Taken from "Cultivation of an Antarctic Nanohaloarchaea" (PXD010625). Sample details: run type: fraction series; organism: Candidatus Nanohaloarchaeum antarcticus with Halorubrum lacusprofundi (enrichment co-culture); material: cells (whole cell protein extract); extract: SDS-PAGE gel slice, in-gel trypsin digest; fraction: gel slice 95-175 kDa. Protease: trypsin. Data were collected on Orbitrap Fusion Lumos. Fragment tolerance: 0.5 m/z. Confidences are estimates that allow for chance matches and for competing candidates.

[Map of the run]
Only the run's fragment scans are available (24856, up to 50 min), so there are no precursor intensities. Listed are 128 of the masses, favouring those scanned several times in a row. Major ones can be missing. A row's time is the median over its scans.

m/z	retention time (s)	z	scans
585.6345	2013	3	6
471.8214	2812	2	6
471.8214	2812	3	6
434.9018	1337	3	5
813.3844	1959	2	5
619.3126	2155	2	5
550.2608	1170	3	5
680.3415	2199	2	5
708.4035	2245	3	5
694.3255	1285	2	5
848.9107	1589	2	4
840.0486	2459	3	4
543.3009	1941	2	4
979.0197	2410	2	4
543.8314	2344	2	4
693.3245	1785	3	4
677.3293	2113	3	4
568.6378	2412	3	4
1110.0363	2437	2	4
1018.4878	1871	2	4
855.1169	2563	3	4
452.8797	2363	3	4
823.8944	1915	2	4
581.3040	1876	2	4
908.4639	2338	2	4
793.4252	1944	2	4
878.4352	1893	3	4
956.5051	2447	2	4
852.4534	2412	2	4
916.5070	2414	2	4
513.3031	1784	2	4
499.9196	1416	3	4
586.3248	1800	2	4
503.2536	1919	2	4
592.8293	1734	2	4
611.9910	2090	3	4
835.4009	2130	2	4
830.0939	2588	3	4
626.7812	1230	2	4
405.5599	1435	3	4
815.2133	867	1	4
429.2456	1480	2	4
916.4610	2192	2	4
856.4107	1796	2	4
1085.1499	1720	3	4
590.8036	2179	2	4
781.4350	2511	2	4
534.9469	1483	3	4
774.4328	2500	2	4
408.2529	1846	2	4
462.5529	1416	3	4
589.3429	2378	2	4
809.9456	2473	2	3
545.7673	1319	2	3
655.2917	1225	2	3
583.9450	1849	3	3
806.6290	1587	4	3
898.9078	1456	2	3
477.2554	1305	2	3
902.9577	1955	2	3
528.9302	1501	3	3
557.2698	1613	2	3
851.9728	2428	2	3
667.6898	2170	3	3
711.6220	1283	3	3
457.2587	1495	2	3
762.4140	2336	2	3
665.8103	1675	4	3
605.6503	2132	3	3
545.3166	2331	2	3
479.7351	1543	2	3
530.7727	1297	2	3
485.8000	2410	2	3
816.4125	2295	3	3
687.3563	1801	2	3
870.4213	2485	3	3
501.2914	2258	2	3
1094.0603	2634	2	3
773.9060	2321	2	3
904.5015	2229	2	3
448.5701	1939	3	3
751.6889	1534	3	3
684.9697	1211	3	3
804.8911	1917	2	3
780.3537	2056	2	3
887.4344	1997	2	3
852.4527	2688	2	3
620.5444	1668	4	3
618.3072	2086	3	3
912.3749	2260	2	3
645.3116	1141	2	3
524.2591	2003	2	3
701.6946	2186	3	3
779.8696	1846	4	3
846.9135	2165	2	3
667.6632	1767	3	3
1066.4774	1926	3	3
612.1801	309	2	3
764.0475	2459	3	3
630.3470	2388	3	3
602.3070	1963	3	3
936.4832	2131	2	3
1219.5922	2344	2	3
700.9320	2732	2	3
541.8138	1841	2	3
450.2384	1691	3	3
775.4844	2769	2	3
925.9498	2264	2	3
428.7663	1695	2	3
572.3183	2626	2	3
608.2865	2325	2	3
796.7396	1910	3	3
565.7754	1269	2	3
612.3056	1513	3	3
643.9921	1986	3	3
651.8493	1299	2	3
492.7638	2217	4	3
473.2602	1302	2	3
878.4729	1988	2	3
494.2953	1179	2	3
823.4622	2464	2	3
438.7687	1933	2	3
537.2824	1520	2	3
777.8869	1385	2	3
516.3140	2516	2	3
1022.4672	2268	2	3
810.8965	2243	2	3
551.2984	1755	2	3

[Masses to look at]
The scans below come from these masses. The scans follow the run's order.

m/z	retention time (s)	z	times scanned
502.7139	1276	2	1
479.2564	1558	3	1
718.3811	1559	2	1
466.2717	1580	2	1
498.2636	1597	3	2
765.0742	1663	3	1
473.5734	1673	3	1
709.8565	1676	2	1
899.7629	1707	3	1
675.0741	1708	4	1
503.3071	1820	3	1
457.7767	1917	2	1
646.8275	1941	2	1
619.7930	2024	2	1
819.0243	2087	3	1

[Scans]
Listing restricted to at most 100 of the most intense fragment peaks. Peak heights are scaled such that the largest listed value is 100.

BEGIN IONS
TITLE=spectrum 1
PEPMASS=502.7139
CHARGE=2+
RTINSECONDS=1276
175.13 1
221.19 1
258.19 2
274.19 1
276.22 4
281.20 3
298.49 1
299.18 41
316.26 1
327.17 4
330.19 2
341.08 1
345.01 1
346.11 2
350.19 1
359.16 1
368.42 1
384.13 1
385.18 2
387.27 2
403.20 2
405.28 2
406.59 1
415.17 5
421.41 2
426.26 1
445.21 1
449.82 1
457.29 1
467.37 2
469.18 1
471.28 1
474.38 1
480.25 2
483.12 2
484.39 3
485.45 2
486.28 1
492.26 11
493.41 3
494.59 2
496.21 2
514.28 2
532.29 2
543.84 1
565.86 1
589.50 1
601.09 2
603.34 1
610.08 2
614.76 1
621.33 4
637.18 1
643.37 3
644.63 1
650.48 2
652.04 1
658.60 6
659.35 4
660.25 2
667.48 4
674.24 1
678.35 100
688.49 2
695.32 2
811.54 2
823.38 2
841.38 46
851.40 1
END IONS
Suggested sequence: YYGESEEK
Match probability: 0.99
Peak assignments: y2-H2O = 258.19, y2 = 276.22, a2 = 299.18, b2 = 327.17, y3 = 405.28, y7^2 = 421.41, y4 = 492.26, y4 M+1 = 493.41, y5 = 621.33, y6 = 678.35, y7 = 841.38

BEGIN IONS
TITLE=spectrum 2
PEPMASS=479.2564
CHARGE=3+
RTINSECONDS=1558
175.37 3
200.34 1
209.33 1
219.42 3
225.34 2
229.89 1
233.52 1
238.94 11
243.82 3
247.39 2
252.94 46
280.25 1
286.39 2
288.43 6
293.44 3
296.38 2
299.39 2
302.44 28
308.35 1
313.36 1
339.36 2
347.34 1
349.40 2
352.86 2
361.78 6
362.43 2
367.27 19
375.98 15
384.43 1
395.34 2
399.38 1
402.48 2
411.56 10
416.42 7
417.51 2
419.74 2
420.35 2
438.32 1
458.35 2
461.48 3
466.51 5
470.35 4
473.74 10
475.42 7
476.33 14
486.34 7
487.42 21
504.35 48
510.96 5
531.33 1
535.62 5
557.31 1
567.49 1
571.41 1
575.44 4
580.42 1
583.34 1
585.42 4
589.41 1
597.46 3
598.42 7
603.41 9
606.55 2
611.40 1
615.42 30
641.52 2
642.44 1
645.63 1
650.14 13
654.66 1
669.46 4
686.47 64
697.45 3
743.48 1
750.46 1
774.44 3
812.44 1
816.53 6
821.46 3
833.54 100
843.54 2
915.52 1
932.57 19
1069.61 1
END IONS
Suggested sequence: HSAAHVFAQALQR
Match probability: 0.99
Peak assignments: b5^2 = 252.94, b6^2 = 302.44, b4 = 367.27, b7^2 = 375.98, b8^2 = 411.56, y3 = 416.42, y3 M+1 = 417.51, y4-NH3 = 470.35, precursor-H2O^3 = 473.74, b9^2 = 475.42, a5 = 476.33, b5-H2O = 486.34, y4 = 487.42, b5 = 504.35, b10^2 = 510.96, y9^2 = 535.62, b6-H2O = 585.42, y5-NH3 = 598.42, b6 = 603.41, y11^2 = 606.55, y5 = 615.42, y12^2 = 650.14, y6-NH3 = 669.46, y6 = 686.47, y7-NH3 = 816.53, b8 = 821.46, y7 = 833.54, y8 = 932.57

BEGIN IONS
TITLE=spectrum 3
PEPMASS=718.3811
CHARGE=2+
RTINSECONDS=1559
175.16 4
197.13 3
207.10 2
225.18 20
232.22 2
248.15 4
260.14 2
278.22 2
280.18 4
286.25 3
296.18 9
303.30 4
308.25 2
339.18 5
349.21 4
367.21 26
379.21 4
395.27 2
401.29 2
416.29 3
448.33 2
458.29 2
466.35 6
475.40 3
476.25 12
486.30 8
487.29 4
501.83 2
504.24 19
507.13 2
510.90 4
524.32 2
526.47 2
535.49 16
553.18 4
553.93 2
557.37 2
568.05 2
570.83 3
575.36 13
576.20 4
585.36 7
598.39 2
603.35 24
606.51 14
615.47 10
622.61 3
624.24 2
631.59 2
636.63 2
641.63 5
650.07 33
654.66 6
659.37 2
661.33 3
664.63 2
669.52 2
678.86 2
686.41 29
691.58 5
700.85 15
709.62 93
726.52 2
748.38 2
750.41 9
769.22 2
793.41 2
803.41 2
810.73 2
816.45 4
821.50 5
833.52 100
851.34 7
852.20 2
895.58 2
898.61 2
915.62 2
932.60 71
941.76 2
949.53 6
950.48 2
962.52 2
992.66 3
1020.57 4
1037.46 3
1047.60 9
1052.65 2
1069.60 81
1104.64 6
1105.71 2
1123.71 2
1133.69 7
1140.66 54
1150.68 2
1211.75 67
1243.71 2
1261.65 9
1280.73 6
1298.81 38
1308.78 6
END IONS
Same neutral mass as scan 2, at another charge and at about the same time. Recurring here: that scan's y3, y5, y6, y7, y8, y9^2, y11^2 and y12^2.
Suggested sequence: HSAAHVFAQALQR
Match probability: 0.99
Peak assignments: y1 = 175.16, a2 = 197.13, b2 = 225.18, b3-H2O = 278.22, y2-NH3 = 286.25, b3 = 296.18, y2 = 303.30, a4 = 339.18, b4-H2O = 349.21, b4 = 367.21, y3 = 416.29, a5 = 476.25, b5-H2O = 486.30, b5 = 504.24, y9^2 = 535.49, y10^2 = 570.83, a6 = 575.36, b6-H2O = 585.36, y5-NH3 = 598.39, b6 = 603.35, y11^2 = 606.51, y5 = 615.47, y12^2 = 650.07, y6 = 686.41, precursor-H2O^2 = 709.62, b7 = 750.41, b8-H2O = 803.41, y7-NH3 = 816.45, b8 = 821.50, y7 = 833.52, y8-NH3 = 915.62, y8 = 932.60, b9 = 949.53, b9 M+1 = 950.48, b10 = 1020.57, y9-NH3 = 1052.65, y9 = 1069.60, y10-NH3 = 1123.71, b11 = 1133.69, y10 = 1140.66, y11 = 1211.75, b12-H2O = 1243.71, b12 = 1261.65, y12-H2O = 1280.73, y12 = 1298.81

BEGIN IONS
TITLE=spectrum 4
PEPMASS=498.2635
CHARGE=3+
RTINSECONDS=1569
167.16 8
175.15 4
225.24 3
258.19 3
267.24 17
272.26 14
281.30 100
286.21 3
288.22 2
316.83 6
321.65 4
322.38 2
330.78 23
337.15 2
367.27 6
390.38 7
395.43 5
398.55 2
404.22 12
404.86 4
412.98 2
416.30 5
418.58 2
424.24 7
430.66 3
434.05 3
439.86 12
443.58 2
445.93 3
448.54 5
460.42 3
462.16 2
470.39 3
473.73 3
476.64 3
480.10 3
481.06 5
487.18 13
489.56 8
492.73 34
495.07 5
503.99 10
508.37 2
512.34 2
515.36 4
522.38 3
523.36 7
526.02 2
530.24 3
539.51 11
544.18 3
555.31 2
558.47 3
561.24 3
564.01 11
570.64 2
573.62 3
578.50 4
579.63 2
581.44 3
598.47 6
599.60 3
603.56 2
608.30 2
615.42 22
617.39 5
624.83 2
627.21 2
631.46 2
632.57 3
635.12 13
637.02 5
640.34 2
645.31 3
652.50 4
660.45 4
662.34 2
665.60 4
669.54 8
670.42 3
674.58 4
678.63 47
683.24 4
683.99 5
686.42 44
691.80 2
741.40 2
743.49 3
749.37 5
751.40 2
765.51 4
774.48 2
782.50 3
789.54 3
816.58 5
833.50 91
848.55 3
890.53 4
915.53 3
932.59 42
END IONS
Relative to scan 3, the neutral mass is about 57.02 Da heavier. Recurring here: that scan's b2, b4, y1, y3, y5, y6, y7 and y8. Shifted by that mass, divided by the ion's charge: that scan's b5 to 561.24, y9^2 to 564.01, y11^2 to 635.12, y12^2 to 678.63.
Suggested sequence: HSAAH[Carbamidomethyl]VFAQALQR
Match probability: 0.90
Peak assignments: y1 = 175.15, b2 = 225.24, b5-H2O^2 = 272.26, b5^2 = 281.30, b6^2 = 330.78, b4 = 367.27, b7^2 = 404.22, y3 = 416.30, b8^2 = 439.86, y4 = 487.18, b9^2 = 503.99, b10^2 = 539.51, b5 = 561.24, y9^2 = 564.01, y5 = 615.42, y11^2 = 635.12, y12^2 = 678.63, y6 = 686.42, y7 = 833.50, y8 = 932.59

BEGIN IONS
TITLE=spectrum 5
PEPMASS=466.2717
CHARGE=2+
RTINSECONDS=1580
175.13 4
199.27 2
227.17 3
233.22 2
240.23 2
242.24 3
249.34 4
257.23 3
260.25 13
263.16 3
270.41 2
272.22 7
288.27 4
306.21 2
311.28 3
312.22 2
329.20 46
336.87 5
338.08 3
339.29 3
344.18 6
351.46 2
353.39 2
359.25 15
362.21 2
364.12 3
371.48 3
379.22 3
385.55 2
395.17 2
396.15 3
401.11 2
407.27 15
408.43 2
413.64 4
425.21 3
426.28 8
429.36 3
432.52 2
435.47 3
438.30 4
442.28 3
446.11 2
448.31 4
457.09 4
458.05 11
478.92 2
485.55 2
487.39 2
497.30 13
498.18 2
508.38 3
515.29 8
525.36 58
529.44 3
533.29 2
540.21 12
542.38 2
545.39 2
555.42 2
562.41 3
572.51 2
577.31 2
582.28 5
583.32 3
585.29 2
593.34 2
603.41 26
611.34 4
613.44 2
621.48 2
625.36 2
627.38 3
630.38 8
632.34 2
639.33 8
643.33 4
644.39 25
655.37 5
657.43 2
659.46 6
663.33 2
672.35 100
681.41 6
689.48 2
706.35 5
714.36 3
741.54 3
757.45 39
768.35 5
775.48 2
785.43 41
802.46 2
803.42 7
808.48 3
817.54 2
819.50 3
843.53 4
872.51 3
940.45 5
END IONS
Suggested sequence: RGDPVFLK
Match probability: 0.95
Peak assignments: y2-H2O = 242.24, y2 = 260.25, b3 = 329.20, y3 = 407.27, y3 M+1 = 408.43, b4 = 426.28, precursor-NH3^2 = 458.05, a5 = 497.30, b5 = 525.36, y5 = 603.41, a6 = 644.39, b6-NH3 = 655.37, b6 = 672.35, a7 or y7-H2O = 757.45, y7 = 775.48, b7 = 785.43

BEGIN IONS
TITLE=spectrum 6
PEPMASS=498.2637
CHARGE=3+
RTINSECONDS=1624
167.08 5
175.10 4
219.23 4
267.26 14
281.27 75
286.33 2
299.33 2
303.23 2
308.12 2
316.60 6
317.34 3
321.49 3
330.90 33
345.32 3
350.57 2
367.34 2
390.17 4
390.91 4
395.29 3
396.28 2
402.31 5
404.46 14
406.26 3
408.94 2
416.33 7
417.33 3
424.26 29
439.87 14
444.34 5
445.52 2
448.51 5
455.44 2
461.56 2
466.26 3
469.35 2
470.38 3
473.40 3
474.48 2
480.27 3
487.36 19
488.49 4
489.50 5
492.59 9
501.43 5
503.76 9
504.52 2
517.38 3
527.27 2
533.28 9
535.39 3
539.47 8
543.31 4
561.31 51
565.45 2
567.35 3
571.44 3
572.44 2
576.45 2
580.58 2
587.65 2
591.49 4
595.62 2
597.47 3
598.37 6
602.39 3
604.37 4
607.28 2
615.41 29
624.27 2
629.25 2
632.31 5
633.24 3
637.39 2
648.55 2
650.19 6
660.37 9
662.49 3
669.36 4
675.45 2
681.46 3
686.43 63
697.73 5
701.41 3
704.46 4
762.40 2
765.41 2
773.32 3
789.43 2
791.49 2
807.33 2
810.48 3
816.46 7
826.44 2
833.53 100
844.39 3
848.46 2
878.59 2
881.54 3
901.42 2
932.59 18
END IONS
The same precursor as scan 4. A modification may sit on another residue here, which would move the fragments between the two sites. The peaks in common include that scan's b9^2, y1, y3, y4, y5, y6, y7 and y8.
Suggested sequence: [Carbamidomethyl]-HSAAHVFAQALQR
Match probability: 0.55
Lower-ranked matches: H[Carbamidomethyl]SAAHVFAQALQR 0.35
Same sequence; the site is what is uncertain.
Peak assignments for the leading candidate: y1 = 175.10, b5^2 = 281.27, y2 = 303.23, b6^2 = 330.90, b7^2 = 404.46, b4-H2O = 406.26, y3 = 416.33, b4 = 424.26, b8^2 = 439.87, y4 = 487.36, y4 M+1 = 488.49, precursor-H2O^3 = 492.59, b9^2 = 503.76, a5 = 533.28, y9^2 = 535.39, b5-H2O = 543.31, b5 = 561.31, y5 = 615.41, b6 = 660.37, y6 = 686.43, y7 = 833.53, y8 = 932.59

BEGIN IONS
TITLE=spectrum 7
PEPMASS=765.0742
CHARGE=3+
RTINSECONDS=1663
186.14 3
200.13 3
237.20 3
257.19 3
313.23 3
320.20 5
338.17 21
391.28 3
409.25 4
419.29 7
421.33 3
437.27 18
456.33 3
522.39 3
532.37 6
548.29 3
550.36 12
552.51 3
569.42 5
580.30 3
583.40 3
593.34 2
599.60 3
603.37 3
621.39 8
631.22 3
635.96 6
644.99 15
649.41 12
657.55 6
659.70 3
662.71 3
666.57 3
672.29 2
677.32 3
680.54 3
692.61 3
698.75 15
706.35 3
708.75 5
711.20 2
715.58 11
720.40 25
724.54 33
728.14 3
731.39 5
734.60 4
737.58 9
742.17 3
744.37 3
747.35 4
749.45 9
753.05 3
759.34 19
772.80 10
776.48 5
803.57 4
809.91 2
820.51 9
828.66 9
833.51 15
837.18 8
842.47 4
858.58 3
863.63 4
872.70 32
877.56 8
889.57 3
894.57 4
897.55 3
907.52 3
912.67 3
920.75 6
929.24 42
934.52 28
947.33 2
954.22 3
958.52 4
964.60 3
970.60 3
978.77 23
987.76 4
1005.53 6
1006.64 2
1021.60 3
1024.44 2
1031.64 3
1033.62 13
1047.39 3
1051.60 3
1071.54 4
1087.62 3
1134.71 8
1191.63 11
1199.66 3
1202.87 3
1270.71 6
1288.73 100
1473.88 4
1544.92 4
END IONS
Suggested sequence: EAHVIAQAGKPGTVTIATNMAGR
Match probability: 0.99
Peak assignments: b3-H2O = 320.20, b3 = 338.17, b4-H2O = 419.29, b4 = 437.27, b5-H2O = 532.37, y5 = 548.29, b5 = 550.36, b6-H2O = 603.37, b6 = 621.39, y13^2 = 644.99, y6 = 649.41, b14^2 = 680.54, y21^3 = 698.75, y7 = 720.40, y15^2 = 737.58, b7 = 749.45, precursor-H2O^3 = 759.34, y16^2 = 772.80, b8 = 820.51, y8 = 833.51, y17^2 = 837.18, y18^2 = 872.70, b9 = 877.56, y19^2 = 929.24, y9 = 934.52, y20^2 = 978.77, b10 = 1005.53, b10 M+1 = 1006.64, b21^2 = 1031.64, y10 = 1033.62, y11 = 1134.71, y12 = 1191.63, y13-H2O = 1270.71, y13 = 1288.73, y15 = 1473.88, y16 = 1544.92

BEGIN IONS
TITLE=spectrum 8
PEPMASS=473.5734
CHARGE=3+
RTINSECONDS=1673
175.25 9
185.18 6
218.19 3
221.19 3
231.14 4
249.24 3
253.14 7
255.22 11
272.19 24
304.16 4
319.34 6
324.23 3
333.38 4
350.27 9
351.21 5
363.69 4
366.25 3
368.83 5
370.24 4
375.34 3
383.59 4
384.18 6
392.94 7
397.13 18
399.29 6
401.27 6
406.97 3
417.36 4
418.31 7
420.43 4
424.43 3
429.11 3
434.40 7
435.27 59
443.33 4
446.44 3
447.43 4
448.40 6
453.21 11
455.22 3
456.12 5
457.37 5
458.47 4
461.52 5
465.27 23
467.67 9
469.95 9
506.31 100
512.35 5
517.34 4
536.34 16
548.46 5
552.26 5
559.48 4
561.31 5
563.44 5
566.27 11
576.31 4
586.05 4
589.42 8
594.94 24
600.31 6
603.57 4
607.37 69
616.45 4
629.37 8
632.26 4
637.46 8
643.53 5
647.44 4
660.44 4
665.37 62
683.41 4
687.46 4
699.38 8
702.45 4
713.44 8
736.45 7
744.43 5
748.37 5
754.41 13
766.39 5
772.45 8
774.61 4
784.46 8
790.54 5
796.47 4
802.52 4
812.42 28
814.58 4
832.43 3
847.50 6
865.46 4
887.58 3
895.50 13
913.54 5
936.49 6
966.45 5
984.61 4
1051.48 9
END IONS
Suggested sequence: VLHDAEFTAYPR
Match probability: 0.99
Peak assignments: y1 = 175.25, a2 = 185.18, y2-NH3 = 255.22, y2 = 272.19, b3 = 350.27, y3 = 435.27, b4 = 465.27, precursor-H2O^3 = 467.67, y4 = 506.31, b5 = 536.34, y10-H2O^2 = 594.94, y5 = 607.37, b6 = 665.37, y6 = 754.41, a7 = 784.46, b7 = 812.42, b8-H2O = 895.50, b8 = 913.54, b9 = 984.61, y9-H2O = 1051.48

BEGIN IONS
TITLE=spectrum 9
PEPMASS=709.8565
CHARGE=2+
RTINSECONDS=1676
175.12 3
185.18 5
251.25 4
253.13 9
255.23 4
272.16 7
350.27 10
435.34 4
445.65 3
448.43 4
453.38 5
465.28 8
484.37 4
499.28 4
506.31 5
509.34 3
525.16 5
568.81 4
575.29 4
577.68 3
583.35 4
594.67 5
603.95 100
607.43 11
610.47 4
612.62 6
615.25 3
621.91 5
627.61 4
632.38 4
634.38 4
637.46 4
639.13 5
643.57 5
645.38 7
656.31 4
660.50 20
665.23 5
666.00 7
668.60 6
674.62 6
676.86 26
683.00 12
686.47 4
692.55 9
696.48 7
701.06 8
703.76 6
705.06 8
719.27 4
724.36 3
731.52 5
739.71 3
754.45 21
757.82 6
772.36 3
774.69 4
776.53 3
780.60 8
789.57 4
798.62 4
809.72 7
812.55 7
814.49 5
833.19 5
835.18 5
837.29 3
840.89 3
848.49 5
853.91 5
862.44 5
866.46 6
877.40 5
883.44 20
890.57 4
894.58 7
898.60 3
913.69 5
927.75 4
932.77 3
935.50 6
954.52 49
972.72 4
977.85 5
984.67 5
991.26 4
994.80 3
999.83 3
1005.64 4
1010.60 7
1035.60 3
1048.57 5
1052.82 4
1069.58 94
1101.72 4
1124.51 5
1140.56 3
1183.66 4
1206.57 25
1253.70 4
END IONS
Same neutral mass as scan 8, in a different charge state and at about the same time. Recurring here: that scan's b7, b9, y1, y2, y3, y4, y5 and y6.
Suggested sequence: VLHDAEFTAYPR
Match probability: 0.99
Peak assignments: y1 = 175.12, a2 = 185.18, y2-NH3 = 255.23, y2 = 272.16, b3 = 350.27, y3 = 435.34, b4 = 465.28, y4 = 506.31, y10^2 = 603.95, y5 = 607.43, y11^2 = 660.50, precursor-H2O^2 = 701.06, y6 = 754.45, b7 = 812.55, y7-NH3 = 866.46, y7 = 883.44, y8 = 954.52, b9 = 984.67, y9 = 1069.58, y10 = 1206.57

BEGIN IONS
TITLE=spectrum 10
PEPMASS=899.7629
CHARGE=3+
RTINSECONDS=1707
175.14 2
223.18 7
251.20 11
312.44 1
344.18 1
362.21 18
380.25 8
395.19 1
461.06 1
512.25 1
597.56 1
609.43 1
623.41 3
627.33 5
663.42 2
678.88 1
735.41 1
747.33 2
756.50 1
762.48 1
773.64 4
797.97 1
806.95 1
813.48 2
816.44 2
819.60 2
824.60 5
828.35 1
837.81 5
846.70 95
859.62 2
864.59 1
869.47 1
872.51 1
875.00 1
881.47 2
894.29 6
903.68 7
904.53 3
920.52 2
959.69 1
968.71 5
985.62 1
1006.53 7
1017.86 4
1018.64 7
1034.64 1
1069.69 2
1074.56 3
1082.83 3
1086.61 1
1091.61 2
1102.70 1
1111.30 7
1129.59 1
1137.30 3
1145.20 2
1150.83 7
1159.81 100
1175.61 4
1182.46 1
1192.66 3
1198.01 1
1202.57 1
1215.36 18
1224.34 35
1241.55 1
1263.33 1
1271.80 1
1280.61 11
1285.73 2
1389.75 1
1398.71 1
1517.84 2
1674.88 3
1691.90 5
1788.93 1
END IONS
Suggested sequence: HLEPGEVEDPTSTITGNPAEYRER
Match probability: 0.99
Peak assignments: a2 = 223.18, b2 = 251.20, b3-H2O = 362.21, b3 = 380.25, y4 = 623.41, y21^3 = 773.64, y15^2 = 846.70, y7 = 920.52, y17^2 = 968.71, b9 = 1006.53, y9-NH3 = 1074.56, y19^2 = 1082.83, y21-H2O^2 = 1150.83, y21^2 = 1159.81, y10-NH3 = 1175.61, y10 = 1192.66, y22-H2O^2 = 1215.36, y22^2 = 1224.34, y23^2 = 1280.61, y15-NH3 = 1674.88, y15 = 1691.90

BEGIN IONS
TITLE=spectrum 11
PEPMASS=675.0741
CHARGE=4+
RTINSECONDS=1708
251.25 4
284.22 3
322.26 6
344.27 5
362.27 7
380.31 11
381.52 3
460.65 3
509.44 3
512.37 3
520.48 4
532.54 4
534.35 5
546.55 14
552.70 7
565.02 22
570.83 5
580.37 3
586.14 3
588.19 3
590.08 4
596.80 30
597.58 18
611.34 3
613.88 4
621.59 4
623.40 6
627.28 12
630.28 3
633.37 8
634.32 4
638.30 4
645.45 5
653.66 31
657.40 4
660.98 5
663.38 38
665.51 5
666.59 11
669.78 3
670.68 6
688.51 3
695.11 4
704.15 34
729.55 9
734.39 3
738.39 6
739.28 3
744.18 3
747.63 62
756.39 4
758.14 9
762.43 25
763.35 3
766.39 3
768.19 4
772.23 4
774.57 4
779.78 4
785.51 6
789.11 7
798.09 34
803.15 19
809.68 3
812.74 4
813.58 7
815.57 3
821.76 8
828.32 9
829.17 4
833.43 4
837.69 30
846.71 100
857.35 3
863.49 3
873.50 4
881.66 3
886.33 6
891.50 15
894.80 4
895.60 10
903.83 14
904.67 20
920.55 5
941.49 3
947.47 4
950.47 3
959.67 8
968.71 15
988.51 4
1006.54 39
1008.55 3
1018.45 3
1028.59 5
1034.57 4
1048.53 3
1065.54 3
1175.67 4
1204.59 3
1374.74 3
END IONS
Same neutral mass as scan 10, in a different charge state and at about the same time. Shared peaks include scan 10's b2, b3, b9, y4, y7, y15^2 and y17^2.
Suggested sequence: HLEPGEVEDPTSTITGNPAEYRER
Match probability: 0.99
Peak assignments: b2 = 251.25, b3-H2O = 362.27, b3 = 380.31, b5 = 534.35, y9^2 = 546.55, y15^3 = 565.02, y10^2 = 596.80, y4 = 623.40, y11^2 = 653.66, b6 = 663.38, y12^2 = 704.15, y13^2 = 747.63, b7 = 762.43, b7 M+1 = 763.35, y14^2 = 798.09, y15-H2O^2 = 837.69, y15^2 = 846.71, b8-H2O = 873.50, b8 = 891.50, y16^2 = 903.83, y7 = 920.55, y17^2 = 968.71, b9-H2O = 988.51, b9 = 1006.54, y8 = 1034.57, b11 = 1204.59

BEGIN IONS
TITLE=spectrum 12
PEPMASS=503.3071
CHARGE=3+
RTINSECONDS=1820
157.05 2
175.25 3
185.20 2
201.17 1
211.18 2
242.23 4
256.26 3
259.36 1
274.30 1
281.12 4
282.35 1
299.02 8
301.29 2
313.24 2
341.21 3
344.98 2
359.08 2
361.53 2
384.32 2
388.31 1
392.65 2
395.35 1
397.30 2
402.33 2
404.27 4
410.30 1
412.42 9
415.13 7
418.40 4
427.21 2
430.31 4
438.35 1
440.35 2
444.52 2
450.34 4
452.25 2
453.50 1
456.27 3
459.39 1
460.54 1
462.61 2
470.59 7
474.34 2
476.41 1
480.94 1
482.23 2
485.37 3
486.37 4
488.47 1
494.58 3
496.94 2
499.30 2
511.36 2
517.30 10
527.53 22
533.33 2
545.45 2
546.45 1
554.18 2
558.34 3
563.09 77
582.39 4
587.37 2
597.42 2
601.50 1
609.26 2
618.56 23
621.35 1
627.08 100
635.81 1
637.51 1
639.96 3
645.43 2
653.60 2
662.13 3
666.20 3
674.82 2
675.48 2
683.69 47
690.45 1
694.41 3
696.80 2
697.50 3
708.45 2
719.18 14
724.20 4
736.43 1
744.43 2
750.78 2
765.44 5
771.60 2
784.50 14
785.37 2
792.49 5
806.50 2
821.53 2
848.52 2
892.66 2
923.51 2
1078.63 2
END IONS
Suggested sequence: AALQALRPAVSGVVR
Match probability: 0.99
Peak assignments: y1 = 175.25, b4 = 384.32, y12-H2O^3 or y4-H2O = 412.42, y4 = 430.31, y5 = 517.30, y10^2 = 527.53, y11^2 = 563.09, y12^2 = 627.08, y13^2 = 683.69, y14^2 = 719.18, y8 = 784.50, y8 M+1 = 785.37, b11 = 1078.63

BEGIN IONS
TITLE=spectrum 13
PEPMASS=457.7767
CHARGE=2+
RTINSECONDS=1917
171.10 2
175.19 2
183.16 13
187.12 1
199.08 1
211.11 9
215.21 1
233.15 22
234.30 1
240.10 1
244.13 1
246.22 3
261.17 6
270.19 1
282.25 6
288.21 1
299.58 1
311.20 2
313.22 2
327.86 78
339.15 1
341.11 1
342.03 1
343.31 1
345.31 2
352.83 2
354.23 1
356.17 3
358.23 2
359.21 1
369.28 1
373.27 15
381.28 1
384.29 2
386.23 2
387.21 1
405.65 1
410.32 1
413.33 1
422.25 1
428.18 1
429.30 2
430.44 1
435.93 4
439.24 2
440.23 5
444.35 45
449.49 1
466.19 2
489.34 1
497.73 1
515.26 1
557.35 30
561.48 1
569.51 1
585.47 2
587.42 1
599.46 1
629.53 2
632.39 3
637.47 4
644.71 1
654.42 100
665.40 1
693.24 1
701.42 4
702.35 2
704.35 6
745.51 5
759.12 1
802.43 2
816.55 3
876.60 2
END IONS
Suggested sequence: FLPLAPTR
Match probability: 0.95
Peak assignments: y1 = 175.19, a2 = 233.15, b2 = 261.17, y6^2 = 327.86, y3-NH3 = 356.17, y3 = 373.27, y4 = 444.35, y5 = 557.35, y6-NH3 = 637.47, y6 = 654.42

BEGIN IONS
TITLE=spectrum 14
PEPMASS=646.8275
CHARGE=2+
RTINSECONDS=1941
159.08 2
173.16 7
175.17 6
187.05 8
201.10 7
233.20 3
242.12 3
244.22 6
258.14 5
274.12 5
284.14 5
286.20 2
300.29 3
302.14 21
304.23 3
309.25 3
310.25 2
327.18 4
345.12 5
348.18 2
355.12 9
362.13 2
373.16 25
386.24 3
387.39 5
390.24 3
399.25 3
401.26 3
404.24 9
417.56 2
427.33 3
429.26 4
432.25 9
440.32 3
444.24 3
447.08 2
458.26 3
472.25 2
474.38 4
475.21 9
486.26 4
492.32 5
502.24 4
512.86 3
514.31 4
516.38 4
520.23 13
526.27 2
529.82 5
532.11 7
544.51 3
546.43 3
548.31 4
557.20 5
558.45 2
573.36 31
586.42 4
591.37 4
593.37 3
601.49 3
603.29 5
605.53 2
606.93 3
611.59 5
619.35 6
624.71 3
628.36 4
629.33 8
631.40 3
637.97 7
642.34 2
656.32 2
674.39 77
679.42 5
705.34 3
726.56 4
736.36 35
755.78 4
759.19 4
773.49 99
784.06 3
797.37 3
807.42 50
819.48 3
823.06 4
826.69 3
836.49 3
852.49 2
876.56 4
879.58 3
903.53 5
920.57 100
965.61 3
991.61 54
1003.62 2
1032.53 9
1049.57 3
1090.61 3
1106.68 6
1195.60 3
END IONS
Suggested sequence: DGEAFVTGEIVR
Match probability: 0.99
Peak assignments: b2 = 173.16, y1 = 175.17, b3-H2O = 284.14, b3 = 302.14, b4-H2O = 355.12, b4 = 373.16, a5 = 492.32, b5-H2O = 502.24, y4 = 516.38, b5 = 520.23, y5 = 573.36, a6 = 591.37, b6 = 619.35, y6 = 674.39, y7 = 773.49, y8-NH3 = 903.53, y8 = 920.57, y9 = 991.61, a11 = 1090.61

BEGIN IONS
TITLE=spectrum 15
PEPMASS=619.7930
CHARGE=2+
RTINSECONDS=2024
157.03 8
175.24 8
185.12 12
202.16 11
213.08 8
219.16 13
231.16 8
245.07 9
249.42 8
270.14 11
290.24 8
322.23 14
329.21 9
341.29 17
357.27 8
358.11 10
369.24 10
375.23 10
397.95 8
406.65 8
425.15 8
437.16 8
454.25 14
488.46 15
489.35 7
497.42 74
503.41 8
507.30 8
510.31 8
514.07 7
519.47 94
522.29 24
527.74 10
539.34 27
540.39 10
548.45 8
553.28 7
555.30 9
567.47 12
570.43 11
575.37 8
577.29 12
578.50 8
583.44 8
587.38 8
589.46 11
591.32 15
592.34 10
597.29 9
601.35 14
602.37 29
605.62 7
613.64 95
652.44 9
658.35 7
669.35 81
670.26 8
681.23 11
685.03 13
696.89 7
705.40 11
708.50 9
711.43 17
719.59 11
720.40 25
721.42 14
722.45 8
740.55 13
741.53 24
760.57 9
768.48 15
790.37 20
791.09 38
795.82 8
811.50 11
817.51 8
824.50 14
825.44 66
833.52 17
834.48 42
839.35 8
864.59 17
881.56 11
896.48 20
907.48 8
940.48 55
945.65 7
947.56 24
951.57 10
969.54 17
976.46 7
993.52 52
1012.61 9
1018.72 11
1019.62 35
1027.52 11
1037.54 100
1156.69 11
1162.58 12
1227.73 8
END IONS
Suggested sequence: SNPDGVFAEFR
Match probability: 0.99
Peak assignments: y1-H2O = 157.03, y1 = 175.24, b2-NH3 = 185.12, b2 = 202.16, y2 = 322.23, b5-NH3 = 454.25, y9-H2O^2 = 510.31, y9^2 = 519.47, y4 = 522.29, b6-NH3 = 553.28, y5 = 669.35, y5 M+1 = 670.26, y6 = 768.48, y7 = 825.44, y8 = 940.48, y9 = 1037.54

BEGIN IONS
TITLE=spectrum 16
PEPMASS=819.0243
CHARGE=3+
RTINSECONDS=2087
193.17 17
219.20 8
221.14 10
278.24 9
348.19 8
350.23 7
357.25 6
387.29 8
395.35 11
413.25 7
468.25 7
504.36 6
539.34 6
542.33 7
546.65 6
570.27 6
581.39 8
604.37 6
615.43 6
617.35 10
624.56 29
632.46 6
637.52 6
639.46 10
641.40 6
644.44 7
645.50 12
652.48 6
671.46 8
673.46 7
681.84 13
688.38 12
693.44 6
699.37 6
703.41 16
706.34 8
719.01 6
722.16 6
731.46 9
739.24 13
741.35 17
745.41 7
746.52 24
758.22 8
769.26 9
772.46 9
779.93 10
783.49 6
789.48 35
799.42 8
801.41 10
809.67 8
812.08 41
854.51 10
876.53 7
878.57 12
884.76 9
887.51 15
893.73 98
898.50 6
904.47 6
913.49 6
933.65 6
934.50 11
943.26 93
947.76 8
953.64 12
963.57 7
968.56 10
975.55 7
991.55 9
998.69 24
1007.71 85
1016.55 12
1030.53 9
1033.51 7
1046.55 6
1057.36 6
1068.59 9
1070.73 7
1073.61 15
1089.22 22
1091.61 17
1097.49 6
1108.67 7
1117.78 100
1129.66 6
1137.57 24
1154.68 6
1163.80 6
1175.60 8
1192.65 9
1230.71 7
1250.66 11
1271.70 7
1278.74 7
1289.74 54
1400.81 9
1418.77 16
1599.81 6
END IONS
Suggested sequence: GYGYEVYMEDTIEDTPEMRR selected as M+1
Match probability: 0.99
Peak assignments: a2 = 193.17, b2 = 221.14, b3 = 278.24, y6^2 = 395.35, b5 = 570.27, b10^2 = 604.37, y10^2 = 624.56, y11^2 = 681.84, y5 = 688.38, y12^2 = 746.52, y6-NH3 = 772.46, y6 = 789.48, y13^2 = 812.08, y14^2 = 893.73, y7 = 904.47, y15^2 = 943.26, b8 = 963.57, y16-H2O^2 = 998.69, y16^2 = 1007.71, y8 = 1033.51, y17^2 = 1089.22, y18^2 = 1117.78

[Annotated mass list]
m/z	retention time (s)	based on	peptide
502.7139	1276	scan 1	YYGESEEK
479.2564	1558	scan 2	HSAAHVFAQALQR
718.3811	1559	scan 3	HSAAHVFAQALQR
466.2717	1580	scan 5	RGDPVFLK
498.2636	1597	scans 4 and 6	HSAAH[Carbamidomethyl]VFAQALQR
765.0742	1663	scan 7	EAHVIAQAGKPGTVTIATNMAGR
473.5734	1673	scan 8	VLHDAEFTAYPR
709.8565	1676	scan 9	VLHDAEFTAYPR
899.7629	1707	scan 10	HLEPGEVEDPTSTITGNPAEYRER
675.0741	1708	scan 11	HLEPGEVEDPTSTITGNPAEYRER
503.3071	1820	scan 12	AALQALRPAVSGVVR
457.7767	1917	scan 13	FLPLAPTR
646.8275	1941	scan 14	DGEAFVTGEIVR
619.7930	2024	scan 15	SNPDGVFAEFR
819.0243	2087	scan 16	GYGYEVYMEDTIEDTPEMRR selected as M+1